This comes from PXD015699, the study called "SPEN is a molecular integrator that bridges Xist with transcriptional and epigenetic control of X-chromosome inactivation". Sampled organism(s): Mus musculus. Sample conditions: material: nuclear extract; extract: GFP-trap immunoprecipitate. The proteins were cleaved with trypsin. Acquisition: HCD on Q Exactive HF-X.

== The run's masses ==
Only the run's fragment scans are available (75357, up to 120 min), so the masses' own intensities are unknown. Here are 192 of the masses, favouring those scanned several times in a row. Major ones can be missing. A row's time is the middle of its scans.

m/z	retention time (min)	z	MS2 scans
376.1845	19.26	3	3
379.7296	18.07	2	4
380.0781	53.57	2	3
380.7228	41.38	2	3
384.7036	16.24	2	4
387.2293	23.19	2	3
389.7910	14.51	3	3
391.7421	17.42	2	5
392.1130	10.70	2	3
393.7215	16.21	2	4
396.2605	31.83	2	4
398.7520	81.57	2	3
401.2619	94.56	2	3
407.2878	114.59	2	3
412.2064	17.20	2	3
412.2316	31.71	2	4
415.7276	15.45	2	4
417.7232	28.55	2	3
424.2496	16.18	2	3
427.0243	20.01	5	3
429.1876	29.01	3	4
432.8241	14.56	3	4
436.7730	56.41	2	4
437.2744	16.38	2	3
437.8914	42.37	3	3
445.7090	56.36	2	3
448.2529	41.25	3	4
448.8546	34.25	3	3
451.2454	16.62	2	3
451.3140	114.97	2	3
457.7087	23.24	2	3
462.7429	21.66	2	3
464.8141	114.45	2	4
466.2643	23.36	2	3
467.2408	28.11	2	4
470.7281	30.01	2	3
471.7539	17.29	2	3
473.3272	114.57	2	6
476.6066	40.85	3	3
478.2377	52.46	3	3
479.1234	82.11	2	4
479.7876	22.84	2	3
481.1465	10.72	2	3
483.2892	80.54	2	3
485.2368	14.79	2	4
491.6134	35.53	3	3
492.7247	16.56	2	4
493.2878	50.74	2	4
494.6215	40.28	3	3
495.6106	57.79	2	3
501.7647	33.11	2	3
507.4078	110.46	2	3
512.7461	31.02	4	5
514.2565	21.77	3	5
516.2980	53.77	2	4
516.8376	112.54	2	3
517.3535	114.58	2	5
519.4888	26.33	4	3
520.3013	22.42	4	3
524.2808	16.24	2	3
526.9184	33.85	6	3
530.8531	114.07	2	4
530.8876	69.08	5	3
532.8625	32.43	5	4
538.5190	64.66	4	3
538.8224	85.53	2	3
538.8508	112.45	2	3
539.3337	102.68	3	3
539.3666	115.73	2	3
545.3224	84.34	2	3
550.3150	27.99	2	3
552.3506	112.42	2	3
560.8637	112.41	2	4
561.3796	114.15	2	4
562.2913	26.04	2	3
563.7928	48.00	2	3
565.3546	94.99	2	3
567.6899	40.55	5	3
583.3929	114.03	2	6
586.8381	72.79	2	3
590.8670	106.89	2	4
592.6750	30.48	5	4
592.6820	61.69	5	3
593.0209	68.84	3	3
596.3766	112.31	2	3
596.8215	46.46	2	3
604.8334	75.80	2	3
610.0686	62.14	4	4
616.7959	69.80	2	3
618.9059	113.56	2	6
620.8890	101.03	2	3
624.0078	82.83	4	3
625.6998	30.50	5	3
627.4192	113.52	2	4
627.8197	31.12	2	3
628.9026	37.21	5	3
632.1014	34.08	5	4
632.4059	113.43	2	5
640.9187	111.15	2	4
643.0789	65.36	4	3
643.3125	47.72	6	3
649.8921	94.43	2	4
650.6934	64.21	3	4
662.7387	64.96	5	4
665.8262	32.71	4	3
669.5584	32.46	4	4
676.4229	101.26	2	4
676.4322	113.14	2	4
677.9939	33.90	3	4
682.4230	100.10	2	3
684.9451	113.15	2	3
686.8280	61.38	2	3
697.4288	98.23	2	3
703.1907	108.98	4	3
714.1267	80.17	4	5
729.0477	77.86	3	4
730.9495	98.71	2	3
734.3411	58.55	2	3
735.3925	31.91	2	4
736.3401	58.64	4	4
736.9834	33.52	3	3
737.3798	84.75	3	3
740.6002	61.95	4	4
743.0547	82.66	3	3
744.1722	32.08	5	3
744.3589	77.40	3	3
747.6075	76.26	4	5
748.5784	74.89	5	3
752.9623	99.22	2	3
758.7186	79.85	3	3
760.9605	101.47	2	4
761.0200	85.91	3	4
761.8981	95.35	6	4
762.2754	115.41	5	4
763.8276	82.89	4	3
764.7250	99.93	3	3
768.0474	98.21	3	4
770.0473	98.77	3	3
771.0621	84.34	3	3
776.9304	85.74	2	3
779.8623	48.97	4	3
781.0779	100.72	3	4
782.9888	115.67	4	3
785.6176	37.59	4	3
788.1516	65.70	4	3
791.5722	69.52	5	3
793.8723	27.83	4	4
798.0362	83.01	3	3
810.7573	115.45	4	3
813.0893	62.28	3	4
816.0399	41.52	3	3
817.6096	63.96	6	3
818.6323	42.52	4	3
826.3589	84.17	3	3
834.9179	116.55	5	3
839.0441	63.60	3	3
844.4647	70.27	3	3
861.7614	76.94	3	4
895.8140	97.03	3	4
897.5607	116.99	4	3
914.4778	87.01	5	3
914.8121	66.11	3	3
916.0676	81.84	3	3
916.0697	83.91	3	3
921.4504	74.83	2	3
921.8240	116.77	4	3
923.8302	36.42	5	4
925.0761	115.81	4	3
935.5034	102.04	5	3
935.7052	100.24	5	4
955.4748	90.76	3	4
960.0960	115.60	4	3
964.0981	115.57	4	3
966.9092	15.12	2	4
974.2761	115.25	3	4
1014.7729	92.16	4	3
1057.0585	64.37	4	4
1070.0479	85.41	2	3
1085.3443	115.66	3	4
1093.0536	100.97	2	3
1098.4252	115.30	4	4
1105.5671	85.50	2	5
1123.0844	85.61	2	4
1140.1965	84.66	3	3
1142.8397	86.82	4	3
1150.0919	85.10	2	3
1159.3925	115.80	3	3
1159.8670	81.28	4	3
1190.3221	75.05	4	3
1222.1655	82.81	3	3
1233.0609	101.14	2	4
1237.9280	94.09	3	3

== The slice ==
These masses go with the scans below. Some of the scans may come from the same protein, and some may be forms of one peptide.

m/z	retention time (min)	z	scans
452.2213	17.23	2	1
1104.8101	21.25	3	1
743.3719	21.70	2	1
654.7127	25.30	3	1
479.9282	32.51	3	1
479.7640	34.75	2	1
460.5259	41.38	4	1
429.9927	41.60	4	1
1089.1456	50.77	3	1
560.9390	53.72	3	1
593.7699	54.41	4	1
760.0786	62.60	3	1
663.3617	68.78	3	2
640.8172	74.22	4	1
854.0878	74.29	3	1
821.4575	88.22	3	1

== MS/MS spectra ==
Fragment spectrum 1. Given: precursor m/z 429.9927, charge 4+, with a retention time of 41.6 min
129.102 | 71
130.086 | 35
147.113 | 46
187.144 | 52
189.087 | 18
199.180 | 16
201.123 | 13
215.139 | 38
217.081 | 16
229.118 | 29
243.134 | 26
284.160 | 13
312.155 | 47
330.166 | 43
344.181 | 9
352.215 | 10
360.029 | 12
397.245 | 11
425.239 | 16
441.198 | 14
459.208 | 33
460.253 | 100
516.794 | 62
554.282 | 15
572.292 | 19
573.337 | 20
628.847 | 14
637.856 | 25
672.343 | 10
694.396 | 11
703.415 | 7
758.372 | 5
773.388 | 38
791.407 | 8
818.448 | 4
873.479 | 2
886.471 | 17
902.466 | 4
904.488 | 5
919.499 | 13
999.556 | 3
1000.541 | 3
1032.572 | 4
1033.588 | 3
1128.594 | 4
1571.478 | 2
Best hit: IDTIEIITDRQSGKK (near certain, 99%)
Protein: Heterogeneous nuclear ribonucleoproteins A2/B1 (Hnrnpa2b1, O88569)
Assignments: 129.10 [y(1)-H2O], 130.09 [y(1)-NH3], 147.11 [y(1)], 187.14 [internal TI-CO], 189.09 [internal DT-CO], 201.12 [a(2)], 215.14 [internal TI], 217.08 [internal DT], 229.12 [b(2)], 243.13 [internal IE], 312.16 [b(3)-H2O], 330.17 [b(3)], 344.18 [internal TIE], 352.22 [y(6)++], 425.24 [b(4)-H2O], 459.21 [internal DTIE], 460.25 [y(8)++], 516.79 [y(9)++], 554.28 [b(5)-H2O], 572.29 [b(5)], 573.34 [y(10)++], 628.85 [y(11)-H2O++], 637.86 [y(11)++], 694.40 [y(12)++], 703.42 [y(6)], 818.45 [y(7)], 902.47 [y(8)-NH3], 919.50 [y(8)], 1032.57 [y(9)]

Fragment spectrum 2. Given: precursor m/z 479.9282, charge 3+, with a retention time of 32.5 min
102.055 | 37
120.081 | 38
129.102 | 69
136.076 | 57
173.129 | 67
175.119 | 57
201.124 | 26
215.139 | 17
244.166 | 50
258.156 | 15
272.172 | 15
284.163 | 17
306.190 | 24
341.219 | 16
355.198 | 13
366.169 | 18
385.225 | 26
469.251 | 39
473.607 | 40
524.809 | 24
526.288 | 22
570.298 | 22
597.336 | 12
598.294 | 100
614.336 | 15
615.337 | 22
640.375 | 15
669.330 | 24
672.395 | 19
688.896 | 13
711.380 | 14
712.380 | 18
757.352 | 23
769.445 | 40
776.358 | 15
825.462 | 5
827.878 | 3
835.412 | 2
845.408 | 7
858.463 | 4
Best hit: RTPNEAPSVLEPK (near certain, 99%)
Protein: Arginine/serine-rich protein PNISR (Pnisr, A2AJT4)
Assignments: 102.06 [E immonium], 129.10 [y(1)-H2O], 244.17 [y(2)], 258.16 [b(2)], 284.16 [internal PSV], 355.20 [y(3)-H2O], 385.23 [y(7)++], 469.25 [b(4)], 526.29 [internal PSVLE], 570.30 [a(5)], 598.29 [b(5)], 669.33 [b(6)], 672.40 [y(6)], 769.45 [y(7)], 835.41 [b(8)-H2O]

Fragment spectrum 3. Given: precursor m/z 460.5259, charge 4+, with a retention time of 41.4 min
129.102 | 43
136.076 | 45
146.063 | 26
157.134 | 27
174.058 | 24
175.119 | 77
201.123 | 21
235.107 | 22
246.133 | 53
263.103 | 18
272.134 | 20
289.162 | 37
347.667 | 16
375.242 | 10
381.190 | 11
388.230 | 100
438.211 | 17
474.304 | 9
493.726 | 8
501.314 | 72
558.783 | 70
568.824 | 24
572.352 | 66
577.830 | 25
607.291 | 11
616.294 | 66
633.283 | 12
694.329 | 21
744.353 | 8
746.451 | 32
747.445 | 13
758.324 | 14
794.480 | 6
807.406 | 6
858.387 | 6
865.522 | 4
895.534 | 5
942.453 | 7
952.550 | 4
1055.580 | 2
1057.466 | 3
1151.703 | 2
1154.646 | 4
Best hit: VLRKEPATTSALALVNR (near certain, 99%)
Protein: Aurora kinase B (Aurkb, O70126)
Assignments: 175.12 [y(1)], 272.13 [y(2)-NH3], 289.16 [y(2)], 388.23 [y(3)], 501.31 [y(4)], 568.82 [b(11)-H2O++], 572.35 [y(5)], 577.83 [b(11)++], 895.53 [b(8)], 1154.65 [b(11)]

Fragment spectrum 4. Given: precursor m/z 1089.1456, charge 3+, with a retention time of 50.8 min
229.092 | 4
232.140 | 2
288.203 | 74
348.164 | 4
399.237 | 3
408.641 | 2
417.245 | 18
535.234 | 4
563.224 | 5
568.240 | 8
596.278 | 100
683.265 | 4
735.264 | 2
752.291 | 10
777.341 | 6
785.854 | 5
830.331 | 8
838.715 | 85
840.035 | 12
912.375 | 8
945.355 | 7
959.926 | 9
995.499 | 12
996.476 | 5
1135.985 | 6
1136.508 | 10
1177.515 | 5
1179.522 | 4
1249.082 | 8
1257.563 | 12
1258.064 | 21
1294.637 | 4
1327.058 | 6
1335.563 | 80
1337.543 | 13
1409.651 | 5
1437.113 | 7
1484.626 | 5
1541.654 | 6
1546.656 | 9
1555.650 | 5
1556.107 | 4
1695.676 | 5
Best hit: GGNFGFGDSRGGGGNFGPGPGSNFRGGSDGYGSGR (very likely, 90%)
Protein: Heterogeneous nuclear ribonucleoproteins A2/B1 (Hnrnpa2b1, O88569)
Assignments: 229.09 [b(3)], 232.14 [y(2)], 563.22 [b(6)-NH3], 596.28 [y(6)], 735.26 [b(8)-NH3], 752.29 [b(8)], 777.34 [y(16)-NH3++], 785.85 [y(16)++], 912.38 [y(10)], 959.93 [b(22)-H2O++], 1135.99 [y(25)++], 1177.52 [b(25)++], 1257.56 [y(27)++], 1258.06 [y(27)++ 13C], 1327.06 [b(29)-NH3++], 1335.56 [b(29)++], 1337.54 [b(15)], 1437.11 [b(31)-NH3++], 1484.63 [b(16)], 1541.65 [b(17)]

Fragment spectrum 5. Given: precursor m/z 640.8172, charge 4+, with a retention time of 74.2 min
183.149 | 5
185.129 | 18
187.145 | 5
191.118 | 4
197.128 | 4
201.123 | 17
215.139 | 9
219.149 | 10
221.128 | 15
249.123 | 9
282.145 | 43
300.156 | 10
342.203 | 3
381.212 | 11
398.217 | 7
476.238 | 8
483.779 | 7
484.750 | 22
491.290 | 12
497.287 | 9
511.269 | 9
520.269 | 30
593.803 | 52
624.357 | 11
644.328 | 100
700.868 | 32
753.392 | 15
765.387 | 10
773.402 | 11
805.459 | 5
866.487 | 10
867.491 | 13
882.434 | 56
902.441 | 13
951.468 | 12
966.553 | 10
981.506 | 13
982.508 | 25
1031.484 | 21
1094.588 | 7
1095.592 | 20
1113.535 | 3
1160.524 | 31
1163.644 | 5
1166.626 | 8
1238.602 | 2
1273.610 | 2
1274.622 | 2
Best hit: VFLHFEEEEITFAPTYRFER (very likely, 90%)
Protein: Phosphatidylinositol 3,4,5-trisphosphate 5-phosphatase 1 (Inpp5d, Q9ES52)
Assignments: 187.15 [internal IT-CO], 197.13 [internal IT-H2O], 215.14 [internal IT], 219.15 [a(2)], 221.13 [internal TF-CO], 249.12 [internal TF], 398.22 [internal FLH], 476.24 [y(7)-NH3++], 484.75 [y(7)++], 497.29 [b(4)], 511.27 [y(8)-H2O++], 520.27 [y(8)++], 593.80 [y(9)++], 644.33 [y(10)++], 700.87 [y(11)++], 765.39 [y(12)++], 773.40 [b(6)], 902.44 [b(7)], 951.47 [y(7)-NH3], 1031.48 [b(8)], 1160.52 [b(9)], 1273.61 [b(10)], 1274.62 [b(10) 13C]

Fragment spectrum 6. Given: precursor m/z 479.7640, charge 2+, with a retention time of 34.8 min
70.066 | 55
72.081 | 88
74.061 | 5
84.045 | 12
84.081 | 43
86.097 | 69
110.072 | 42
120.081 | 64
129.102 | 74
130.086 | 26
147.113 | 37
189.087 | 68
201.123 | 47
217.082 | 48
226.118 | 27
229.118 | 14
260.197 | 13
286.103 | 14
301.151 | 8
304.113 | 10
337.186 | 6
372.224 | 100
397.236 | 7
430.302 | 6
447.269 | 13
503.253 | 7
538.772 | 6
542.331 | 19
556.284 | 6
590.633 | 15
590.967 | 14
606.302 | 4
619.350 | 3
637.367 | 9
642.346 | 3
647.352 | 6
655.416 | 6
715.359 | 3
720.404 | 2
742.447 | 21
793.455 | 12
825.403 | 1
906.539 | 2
Best hit: SESLGIPQK (near certain, 99%)
Protein: Phosphatidylinositol 3,4,5-trisphosphate 5-phosphatase 1 (Inpp5d, Q9ES52)
Assignments: 70.07 [P immonium], 84.05 [E-H2O immonium], 84.08 [K-NH3 immonium], 86.10 [L/I immonium], 129.10 [y(1)-H2O], 130.09 [y(1)-NH3], 147.11 [y(1)], 189.09 [a(2)], 201.12 [internal SL], 217.08 [b(2)], 226.12 [internal PQ], 286.10 [b(3)-H2O], 304.11 [b(3)], 372.22 [y(3)], 542.33 [y(5)], 655.42 [y(6)], 742.45 [y(7)]

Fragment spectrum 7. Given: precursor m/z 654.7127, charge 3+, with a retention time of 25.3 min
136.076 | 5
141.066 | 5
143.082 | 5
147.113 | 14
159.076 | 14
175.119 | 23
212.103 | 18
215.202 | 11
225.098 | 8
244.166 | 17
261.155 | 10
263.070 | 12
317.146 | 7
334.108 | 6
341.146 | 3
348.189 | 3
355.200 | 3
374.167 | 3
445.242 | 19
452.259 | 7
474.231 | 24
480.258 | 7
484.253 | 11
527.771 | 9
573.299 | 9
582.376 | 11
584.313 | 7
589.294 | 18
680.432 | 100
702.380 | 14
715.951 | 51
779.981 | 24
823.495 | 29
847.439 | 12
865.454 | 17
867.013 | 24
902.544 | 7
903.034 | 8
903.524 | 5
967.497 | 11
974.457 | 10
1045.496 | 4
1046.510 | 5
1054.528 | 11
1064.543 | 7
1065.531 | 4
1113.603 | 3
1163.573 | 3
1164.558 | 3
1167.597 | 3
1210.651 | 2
Best hit: ASASSQAPVPVKRPVKPSR (very likely, 90%)
Protein: Phosphatidylinositol 3,4,5-trisphosphate 5-phosphatase 1 (Inpp5d, Q9ES52)
Assignments: 141.07 [b(2)-H2O], 159.08 [b(2)], 175.12 [y(1)], 212.10 [b(3)-H2O], 317.15 [b(4)], 374.17 [internal ASSQ], 582.38 [y(10)++], 680.43 [y(12)++], 715.95 [y(13)++], 779.98 [y(14)++], 823.50 [y(15)++], 867.01 [y(16)++]
Looks chimeric with: AALSHQLGSPSNK/2 at m/z 655.35, with 143.08 [b(2)], 147.11 [y(1)], 261.16 [y(2)], 348.19 [y(3)], 445.24 [y(4)], 480.26 [b(5)], 589.29 [y(6)], 702.38 [y(7)], 865.45 [b(9)], 967.50 [y(9)], 1054.53 [y(10)], 1163.57 [b(12)]

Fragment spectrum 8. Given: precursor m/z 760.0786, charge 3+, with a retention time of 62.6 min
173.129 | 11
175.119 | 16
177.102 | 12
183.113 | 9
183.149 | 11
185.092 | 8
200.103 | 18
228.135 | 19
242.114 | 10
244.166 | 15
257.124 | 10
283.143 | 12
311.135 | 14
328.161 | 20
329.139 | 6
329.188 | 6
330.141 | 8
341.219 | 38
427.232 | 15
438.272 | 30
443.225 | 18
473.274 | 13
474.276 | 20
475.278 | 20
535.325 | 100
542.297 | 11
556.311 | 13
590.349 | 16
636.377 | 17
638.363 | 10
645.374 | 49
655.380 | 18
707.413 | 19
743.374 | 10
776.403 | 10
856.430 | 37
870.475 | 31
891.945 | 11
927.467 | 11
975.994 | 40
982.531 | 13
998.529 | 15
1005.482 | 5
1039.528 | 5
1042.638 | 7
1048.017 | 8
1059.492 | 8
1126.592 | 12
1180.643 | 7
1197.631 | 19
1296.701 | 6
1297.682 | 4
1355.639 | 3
Best hit: INSQLVAQQVAQQYATPPPPK (near certain, 99%)
Protein: RING1 and YY1-binding protein (Rybp, Q8CCI5)
Assignments: 200.10 [internal AQ], 228.14 [b(2)], 244.17 [y(2)], 257.12 [internal QQ], 328.16 [internal AQQ], 330.14 [internal NSQ], 341.22 [y(3)], 427.23 [y(8)-NH3++], 438.27 [y(4)], 443.23 [b(4)], 535.33 [y(5)], 556.31 [b(5)], 636.38 [y(6)], 655.38 [b(6)], 707.41 [y(7)], 870.48 [y(8)], 982.53 [b(9)], 998.53 [y(9)], 1126.59 [y(10)], 1197.63 [y(11)], 1296.70 [y(12)]

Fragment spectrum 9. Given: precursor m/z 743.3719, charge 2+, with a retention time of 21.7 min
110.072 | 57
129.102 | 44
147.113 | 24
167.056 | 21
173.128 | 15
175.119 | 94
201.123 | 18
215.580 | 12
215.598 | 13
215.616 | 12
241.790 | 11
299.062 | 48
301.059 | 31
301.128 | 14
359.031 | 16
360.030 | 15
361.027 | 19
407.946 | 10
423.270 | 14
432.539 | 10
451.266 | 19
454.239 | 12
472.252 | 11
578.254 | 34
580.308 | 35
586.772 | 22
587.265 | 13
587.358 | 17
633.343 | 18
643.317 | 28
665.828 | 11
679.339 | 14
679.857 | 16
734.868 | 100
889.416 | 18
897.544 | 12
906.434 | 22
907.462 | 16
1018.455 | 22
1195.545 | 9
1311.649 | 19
Best hit: SLLHEGSESTNRR (near certain, 99%)
Protein: Phosphatidylinositol 3,4,5-trisphosphate 5-phosphatase 1 (Inpp5d, Q9ES52)
Assignments: 110.07 [H immonium], 173.13 [a(2)], 175.12 [y(1)], 201.12 [b(2)], 423.27 [a(4)], 451.27 [b(4)], 578.25 [y(10)-NH3++], 580.31 [b(5)], 586.77 [y(10)++], 633.34 [y(5)], 643.32 [y(11)++], 734.87 [precursor-NH3++], 889.42 [y(8)-NH3], 906.43 [y(8)], 1018.46 [y(9)-NH3]

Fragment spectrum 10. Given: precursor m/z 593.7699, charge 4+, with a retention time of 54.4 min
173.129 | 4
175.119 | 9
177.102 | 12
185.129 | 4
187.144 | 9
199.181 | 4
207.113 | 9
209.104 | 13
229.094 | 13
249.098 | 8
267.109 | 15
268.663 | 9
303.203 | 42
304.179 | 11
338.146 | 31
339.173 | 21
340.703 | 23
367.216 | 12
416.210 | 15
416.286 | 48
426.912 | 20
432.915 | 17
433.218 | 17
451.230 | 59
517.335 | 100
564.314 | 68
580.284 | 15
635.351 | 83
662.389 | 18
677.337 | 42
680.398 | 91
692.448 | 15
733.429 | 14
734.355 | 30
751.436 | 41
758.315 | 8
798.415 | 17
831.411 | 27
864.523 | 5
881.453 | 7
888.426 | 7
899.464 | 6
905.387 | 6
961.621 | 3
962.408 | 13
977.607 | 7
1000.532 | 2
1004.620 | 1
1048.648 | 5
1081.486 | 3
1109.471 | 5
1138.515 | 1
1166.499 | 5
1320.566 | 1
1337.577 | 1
Best hit: GGNFGFGDSRGGGGNFGPGPGSNFR (very likely, 90%)
Protein: Heterogeneous nuclear ribonucleoproteins A2/B1 (Hnrnpa2b1, O88569)
Assignments: 175.12 [y(1)], 229.09 [b(3)], 304.18 [y(2)-H2O], 339.17 [y(6)++], 416.21 [y(8)++], 580.28 [y(5)], 677.34 [y(6)], 734.36 [y(7)], 831.41 [y(8)], 888.43 [y(9)], 1081.49 [a(12)], 1109.47 [b(12)], 1166.50 [b(13)]

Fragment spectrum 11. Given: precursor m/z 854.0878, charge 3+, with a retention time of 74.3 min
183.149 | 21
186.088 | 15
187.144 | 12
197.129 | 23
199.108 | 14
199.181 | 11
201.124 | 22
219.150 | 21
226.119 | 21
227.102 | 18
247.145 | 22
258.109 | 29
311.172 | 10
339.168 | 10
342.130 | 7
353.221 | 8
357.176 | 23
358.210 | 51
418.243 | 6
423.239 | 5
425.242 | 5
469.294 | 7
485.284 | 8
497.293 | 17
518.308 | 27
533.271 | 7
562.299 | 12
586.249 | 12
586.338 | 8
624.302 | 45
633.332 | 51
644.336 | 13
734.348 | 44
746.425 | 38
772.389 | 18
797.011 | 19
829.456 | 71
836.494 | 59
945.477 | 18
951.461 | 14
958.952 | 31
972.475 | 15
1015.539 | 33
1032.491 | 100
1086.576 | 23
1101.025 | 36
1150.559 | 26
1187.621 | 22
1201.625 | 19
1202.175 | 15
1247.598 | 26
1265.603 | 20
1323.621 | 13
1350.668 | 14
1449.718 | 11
Best hit: VFLHFEEEEITFAPTYRFER (very likely, 90%)
Protein: Phosphatidylinositol 3,4,5-trisphosphate 5-phosphatase 1 (Inpp5d, Q9ES52)
Assignments: 219.15 [a(2)], 226.12 [y(3)++], 247.15 [b(2)], 469.29 [a(4)], 497.29 [b(4)], 644.34 [y(10)++], 734.35 [y(17)+++], 951.46 [y(7)-NH3], 958.95 [y(15)++], 1032.49 [y(16)++], 1101.03 [y(17)++]

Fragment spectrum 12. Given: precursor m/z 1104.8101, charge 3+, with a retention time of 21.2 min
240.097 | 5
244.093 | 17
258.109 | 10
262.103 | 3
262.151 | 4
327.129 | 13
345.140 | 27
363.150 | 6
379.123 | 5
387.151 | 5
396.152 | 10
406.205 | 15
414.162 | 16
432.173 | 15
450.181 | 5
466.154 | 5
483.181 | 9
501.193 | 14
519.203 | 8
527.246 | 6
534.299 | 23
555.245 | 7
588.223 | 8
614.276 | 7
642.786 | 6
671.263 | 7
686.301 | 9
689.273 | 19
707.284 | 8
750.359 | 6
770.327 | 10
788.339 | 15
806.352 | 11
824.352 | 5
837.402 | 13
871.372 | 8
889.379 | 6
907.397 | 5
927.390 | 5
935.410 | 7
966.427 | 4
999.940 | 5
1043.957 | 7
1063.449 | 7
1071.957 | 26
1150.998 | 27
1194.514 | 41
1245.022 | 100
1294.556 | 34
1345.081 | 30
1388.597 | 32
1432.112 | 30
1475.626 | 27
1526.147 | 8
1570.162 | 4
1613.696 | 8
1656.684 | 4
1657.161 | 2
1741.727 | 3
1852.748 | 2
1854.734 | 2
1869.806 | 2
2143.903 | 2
Best hit: SSSTSSSTVTSSAGSEQQNQSSSGSESTDKGSSR (near certain, 99%)
Protein: RING1 and YY1-binding protein (Rybp, Q8CCI5)
Assignments: 240.10 [internal EQ-H2O], 244.09 [b(3)-H2O], 258.11 [internal EQ], 262.10 [b(3)], 262.15 [y(2)], 345.14 [b(4)-H2O], 363.15 [b(4)], 406.21 [y(4)], 432.17 [b(5)-H2O], 450.18 [b(5)], 519.20 [b(6)-H2O], 527.25 [y(10)++], 534.30 [y(5)], 642.79 [y(13)++], 686.30 [y(14)++], 707.28 [b(8)-H2O], 806.35 [b(9)-H2O], 824.35 [b(9)], 837.40 [y(8)], 871.37 [y(17)++], 907.40 [b(10)-H2O], 935.41 [y(18)++], 999.94 [y(19)++], 1063.45 [y(21)-NH3++], 1071.96 [y(21)++], 1151.00 [y(23)++], 1194.51 [y(24)++], 1245.02 [y(25)++], 1294.56 [y(26)++], 1345.08 [y(27)++], 1388.60 [y(28)++], 1432.11 [y(29)++], 1475.63 [y(30)++], 1526.15 [b(32)++], 1613.70 [y(16)], 1741.73 [y(17)], 1869.81 [y(18)]

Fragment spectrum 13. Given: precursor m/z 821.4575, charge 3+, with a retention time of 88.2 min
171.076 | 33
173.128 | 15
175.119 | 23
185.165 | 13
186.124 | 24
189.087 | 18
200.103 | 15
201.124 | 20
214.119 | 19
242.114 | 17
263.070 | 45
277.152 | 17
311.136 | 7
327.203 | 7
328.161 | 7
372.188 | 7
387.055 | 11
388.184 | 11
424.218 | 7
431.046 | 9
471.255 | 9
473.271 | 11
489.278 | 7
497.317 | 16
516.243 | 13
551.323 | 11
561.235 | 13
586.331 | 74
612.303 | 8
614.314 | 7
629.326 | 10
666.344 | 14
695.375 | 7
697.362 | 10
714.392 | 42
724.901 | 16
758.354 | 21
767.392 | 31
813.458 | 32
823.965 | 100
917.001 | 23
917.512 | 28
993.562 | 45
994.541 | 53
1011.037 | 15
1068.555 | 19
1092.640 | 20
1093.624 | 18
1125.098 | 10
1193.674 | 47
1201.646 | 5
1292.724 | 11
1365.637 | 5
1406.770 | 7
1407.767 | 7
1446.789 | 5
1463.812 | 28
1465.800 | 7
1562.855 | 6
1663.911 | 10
Best hit: STAQQLAVTVGNVTVIITDFKEK (near certain, 99%)
Protein: RING1 and YY1-binding protein (Rybp, Q8CCI5)
Assignments: 171.08 [b(2)-H2O], 173.13 [internal VT-CO], 186.12 [internal NV-CO], 189.09 [b(2)], 200.10 [internal AQ], 201.12 [internal VT], 214.12 [internal NV], 242.11 [b(3)-H2O], 328.16 [internal AQQ], 372.19 [internal TVGN], 388.18 [b(4)], 516.24 [b(5)], 551.32 [y(4)], 612.30 [b(6)-NH3], 629.33 [b(6)], 666.34 [y(5)], 695.38 [y(12)-NH3++], 767.39 [y(6)], 823.97 [y(15)-NH3++], 917.51 [y(17)++], 993.56 [y(8)], 1092.64 [y(9)], 1093.62 [y(20)-NH3++], 1193.67 [y(10)], 1292.72 [y(11)], 1406.77 [y(12)], 1407.77 [y(12) 13C], 1446.79 [y(13)-NH3], 1463.81 [y(13)], 1562.86 [y(14)], 1663.91 [y(15)]

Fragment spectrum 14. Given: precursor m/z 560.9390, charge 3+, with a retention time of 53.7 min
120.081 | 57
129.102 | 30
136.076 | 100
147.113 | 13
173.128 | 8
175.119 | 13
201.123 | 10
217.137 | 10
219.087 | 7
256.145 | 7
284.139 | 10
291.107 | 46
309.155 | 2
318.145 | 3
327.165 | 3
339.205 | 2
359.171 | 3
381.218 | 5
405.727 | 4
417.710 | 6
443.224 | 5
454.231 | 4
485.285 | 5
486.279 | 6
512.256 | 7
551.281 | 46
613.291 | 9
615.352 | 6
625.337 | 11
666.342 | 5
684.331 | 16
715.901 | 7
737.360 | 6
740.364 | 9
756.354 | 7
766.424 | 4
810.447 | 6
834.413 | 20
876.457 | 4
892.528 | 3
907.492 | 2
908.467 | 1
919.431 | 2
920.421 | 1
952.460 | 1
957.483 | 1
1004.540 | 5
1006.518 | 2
Best hit: [Acetyl]-AQKENAYPWPYGSK (near certain, 99%)
Protein: Aurora kinase B (Aurkb, O70126)
Assignments: 129.10 [y(1)-H2O], 136.08 [Y immonium], 147.11 [y(1)], 256.15 [internal PW-CO], 284.14 [internal PW], 318.15 [internal PYG], 417.71 [y(7)++], 443.22 [internal KENA], 454.23 [y(4)], 551.28 [y(5)], 613.29 [b(5)], 684.33 [b(6)], 737.36 [y(6)], 834.41 [y(7)]

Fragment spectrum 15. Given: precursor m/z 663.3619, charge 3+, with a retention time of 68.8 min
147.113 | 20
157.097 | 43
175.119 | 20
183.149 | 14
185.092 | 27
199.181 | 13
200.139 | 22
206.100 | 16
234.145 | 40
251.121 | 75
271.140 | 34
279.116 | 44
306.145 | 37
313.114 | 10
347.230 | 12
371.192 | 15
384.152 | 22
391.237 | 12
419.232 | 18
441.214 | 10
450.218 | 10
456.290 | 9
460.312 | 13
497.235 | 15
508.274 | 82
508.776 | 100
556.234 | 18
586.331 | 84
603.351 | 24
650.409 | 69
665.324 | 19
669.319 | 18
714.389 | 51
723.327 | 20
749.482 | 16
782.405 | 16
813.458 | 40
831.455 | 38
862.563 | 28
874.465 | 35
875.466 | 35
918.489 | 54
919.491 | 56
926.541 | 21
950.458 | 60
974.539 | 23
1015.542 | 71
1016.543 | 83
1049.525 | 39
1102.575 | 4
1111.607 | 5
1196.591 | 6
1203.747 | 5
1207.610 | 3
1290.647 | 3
Best hit: VDLKFPSSVPSGAQDLISK (near certain, 99%)
Protein: Aurora kinase B (Aurkb, O70126)
Assignments: 147.11 [y(1)], 234.15 [y(2)], 347.23 [y(3)], 371.19 [internal PSSV], 460.31 [y(4)], 508.27 [y(10)++], 508.78 [y(10)++ 13C], 556.23 [internal PSGAQD], 603.35 [b(5)], 831.46 [y(8)], 874.47 [b(8)], 875.47 [b(8) 13C], 918.49 [y(9)], 919.49 [y(9) 13C], 1015.54 [y(10)], 1016.54 [y(10) 13C]
Looks chimeric with: MFVGGLSWDTSK/2 at m/z 664.32, with 279.12 [b(2)], 450.22 [y(4)], 723.33 [y(6)], 950.46 [y(9)], 1049.53 [y(10)], 1196.59 [y(11)]

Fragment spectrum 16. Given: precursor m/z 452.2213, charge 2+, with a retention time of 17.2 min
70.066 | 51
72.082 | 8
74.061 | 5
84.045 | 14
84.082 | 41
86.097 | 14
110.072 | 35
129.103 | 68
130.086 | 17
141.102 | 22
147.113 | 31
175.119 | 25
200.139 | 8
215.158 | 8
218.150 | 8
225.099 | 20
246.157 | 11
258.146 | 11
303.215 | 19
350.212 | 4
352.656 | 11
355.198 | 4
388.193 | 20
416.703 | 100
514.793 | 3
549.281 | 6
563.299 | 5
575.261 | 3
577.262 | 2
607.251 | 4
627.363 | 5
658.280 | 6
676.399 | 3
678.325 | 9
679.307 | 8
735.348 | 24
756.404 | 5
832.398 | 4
Best hit: APGDEMRK (near certain, 99%)
Protein: HIRA-interacting protein 3 (Hirip3, Q8BLH7)
Assignments: 70.07 [P immonium], 84.05 [E-H2O immonium], 84.08 [K-NH3 immonium], 129.10 [y(1)-H2O], 130.09 [y(1)-NH3], 141.10 [a(2)], 147.11 [y(1)], 303.22 [y(2)], 416.70 [y(7)++], 563.30 [y(4)], 678.33 [y(5)], 735.35 [y(6)], 832.40 [y(7)]

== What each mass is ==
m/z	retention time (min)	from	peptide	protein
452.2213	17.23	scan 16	APGDEMRK	Hirip3
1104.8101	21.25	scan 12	SSSTSSSTVTSSAGSEQQNQSSSGSESTDKGSSR	Rybp
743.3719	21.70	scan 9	SLLHEGSESTNRR	Inpp5d
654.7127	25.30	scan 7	ASASSQAPVPVKRPVKPSR	Inpp5d
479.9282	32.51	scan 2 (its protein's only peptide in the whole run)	RTPNEAPSVLEPK	Pnisr (rests on one peptide)
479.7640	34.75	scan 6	SESLGIPQK	Inpp5d
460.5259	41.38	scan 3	VLRKEPATTSALALVNR	Aurkb
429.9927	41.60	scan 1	IDTIEIITDRQSGKK	Hnrnpa2b1
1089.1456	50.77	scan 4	GGNFGFGDSRGGGGNFGPGPGSNFRGGSDGYGSGR	Hnrnpa2b1
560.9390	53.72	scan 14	[Acetyl]-AQKENAYPWPYGSK	Aurkb
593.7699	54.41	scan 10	GGNFGFGDSRGGGGNFGPGPGSNFR	Hnrnpa2b1
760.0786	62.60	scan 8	INSQLVAQQVAQQYATPPPPK	Rybp
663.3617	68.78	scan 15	VDLKFPSSVPSGAQDLISK	Aurkb
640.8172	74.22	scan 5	VFLHFEEEEITFAPTYRFER	Inpp5d
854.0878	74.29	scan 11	VFLHFEEEEITFAPTYRFER	Inpp5d
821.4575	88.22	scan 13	STAQQLAVTVGNVTVIITDFKEK	Rybp

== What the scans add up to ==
- Scans 1, 4 and 10: 3 peptides of Heterogeneous nuclear ribonucleoproteins A2/B1 (Hnrnpa2b1, O88569). These scans cover residues 138-152 and 204-238 of its 353 residues.
- Scans 3, 14 and 15: 3 peptides of Aurora kinase B (Aurkb, O70126). These scans cover residues 2-15, 28-44 and 293-311 of its 345 residues.
- Scans 5, 6, 7, 9 and 11: 4 peptides of Phosphatidylinositol 3,4,5-trisphosphate 5-phosphatase 1 (Inpp5d, Q9ES52). These scans cover residues 284-296, 308-316, 632-651 and 1113-1131 of its 1191 residues.
- Scans 8, 12 and 13: 3 peptides of RING1 and YY1-binding protein (Rybp, Q8CCI5). These scans cover residues 57-77, 154-176 and 179-212 of its 228 residues.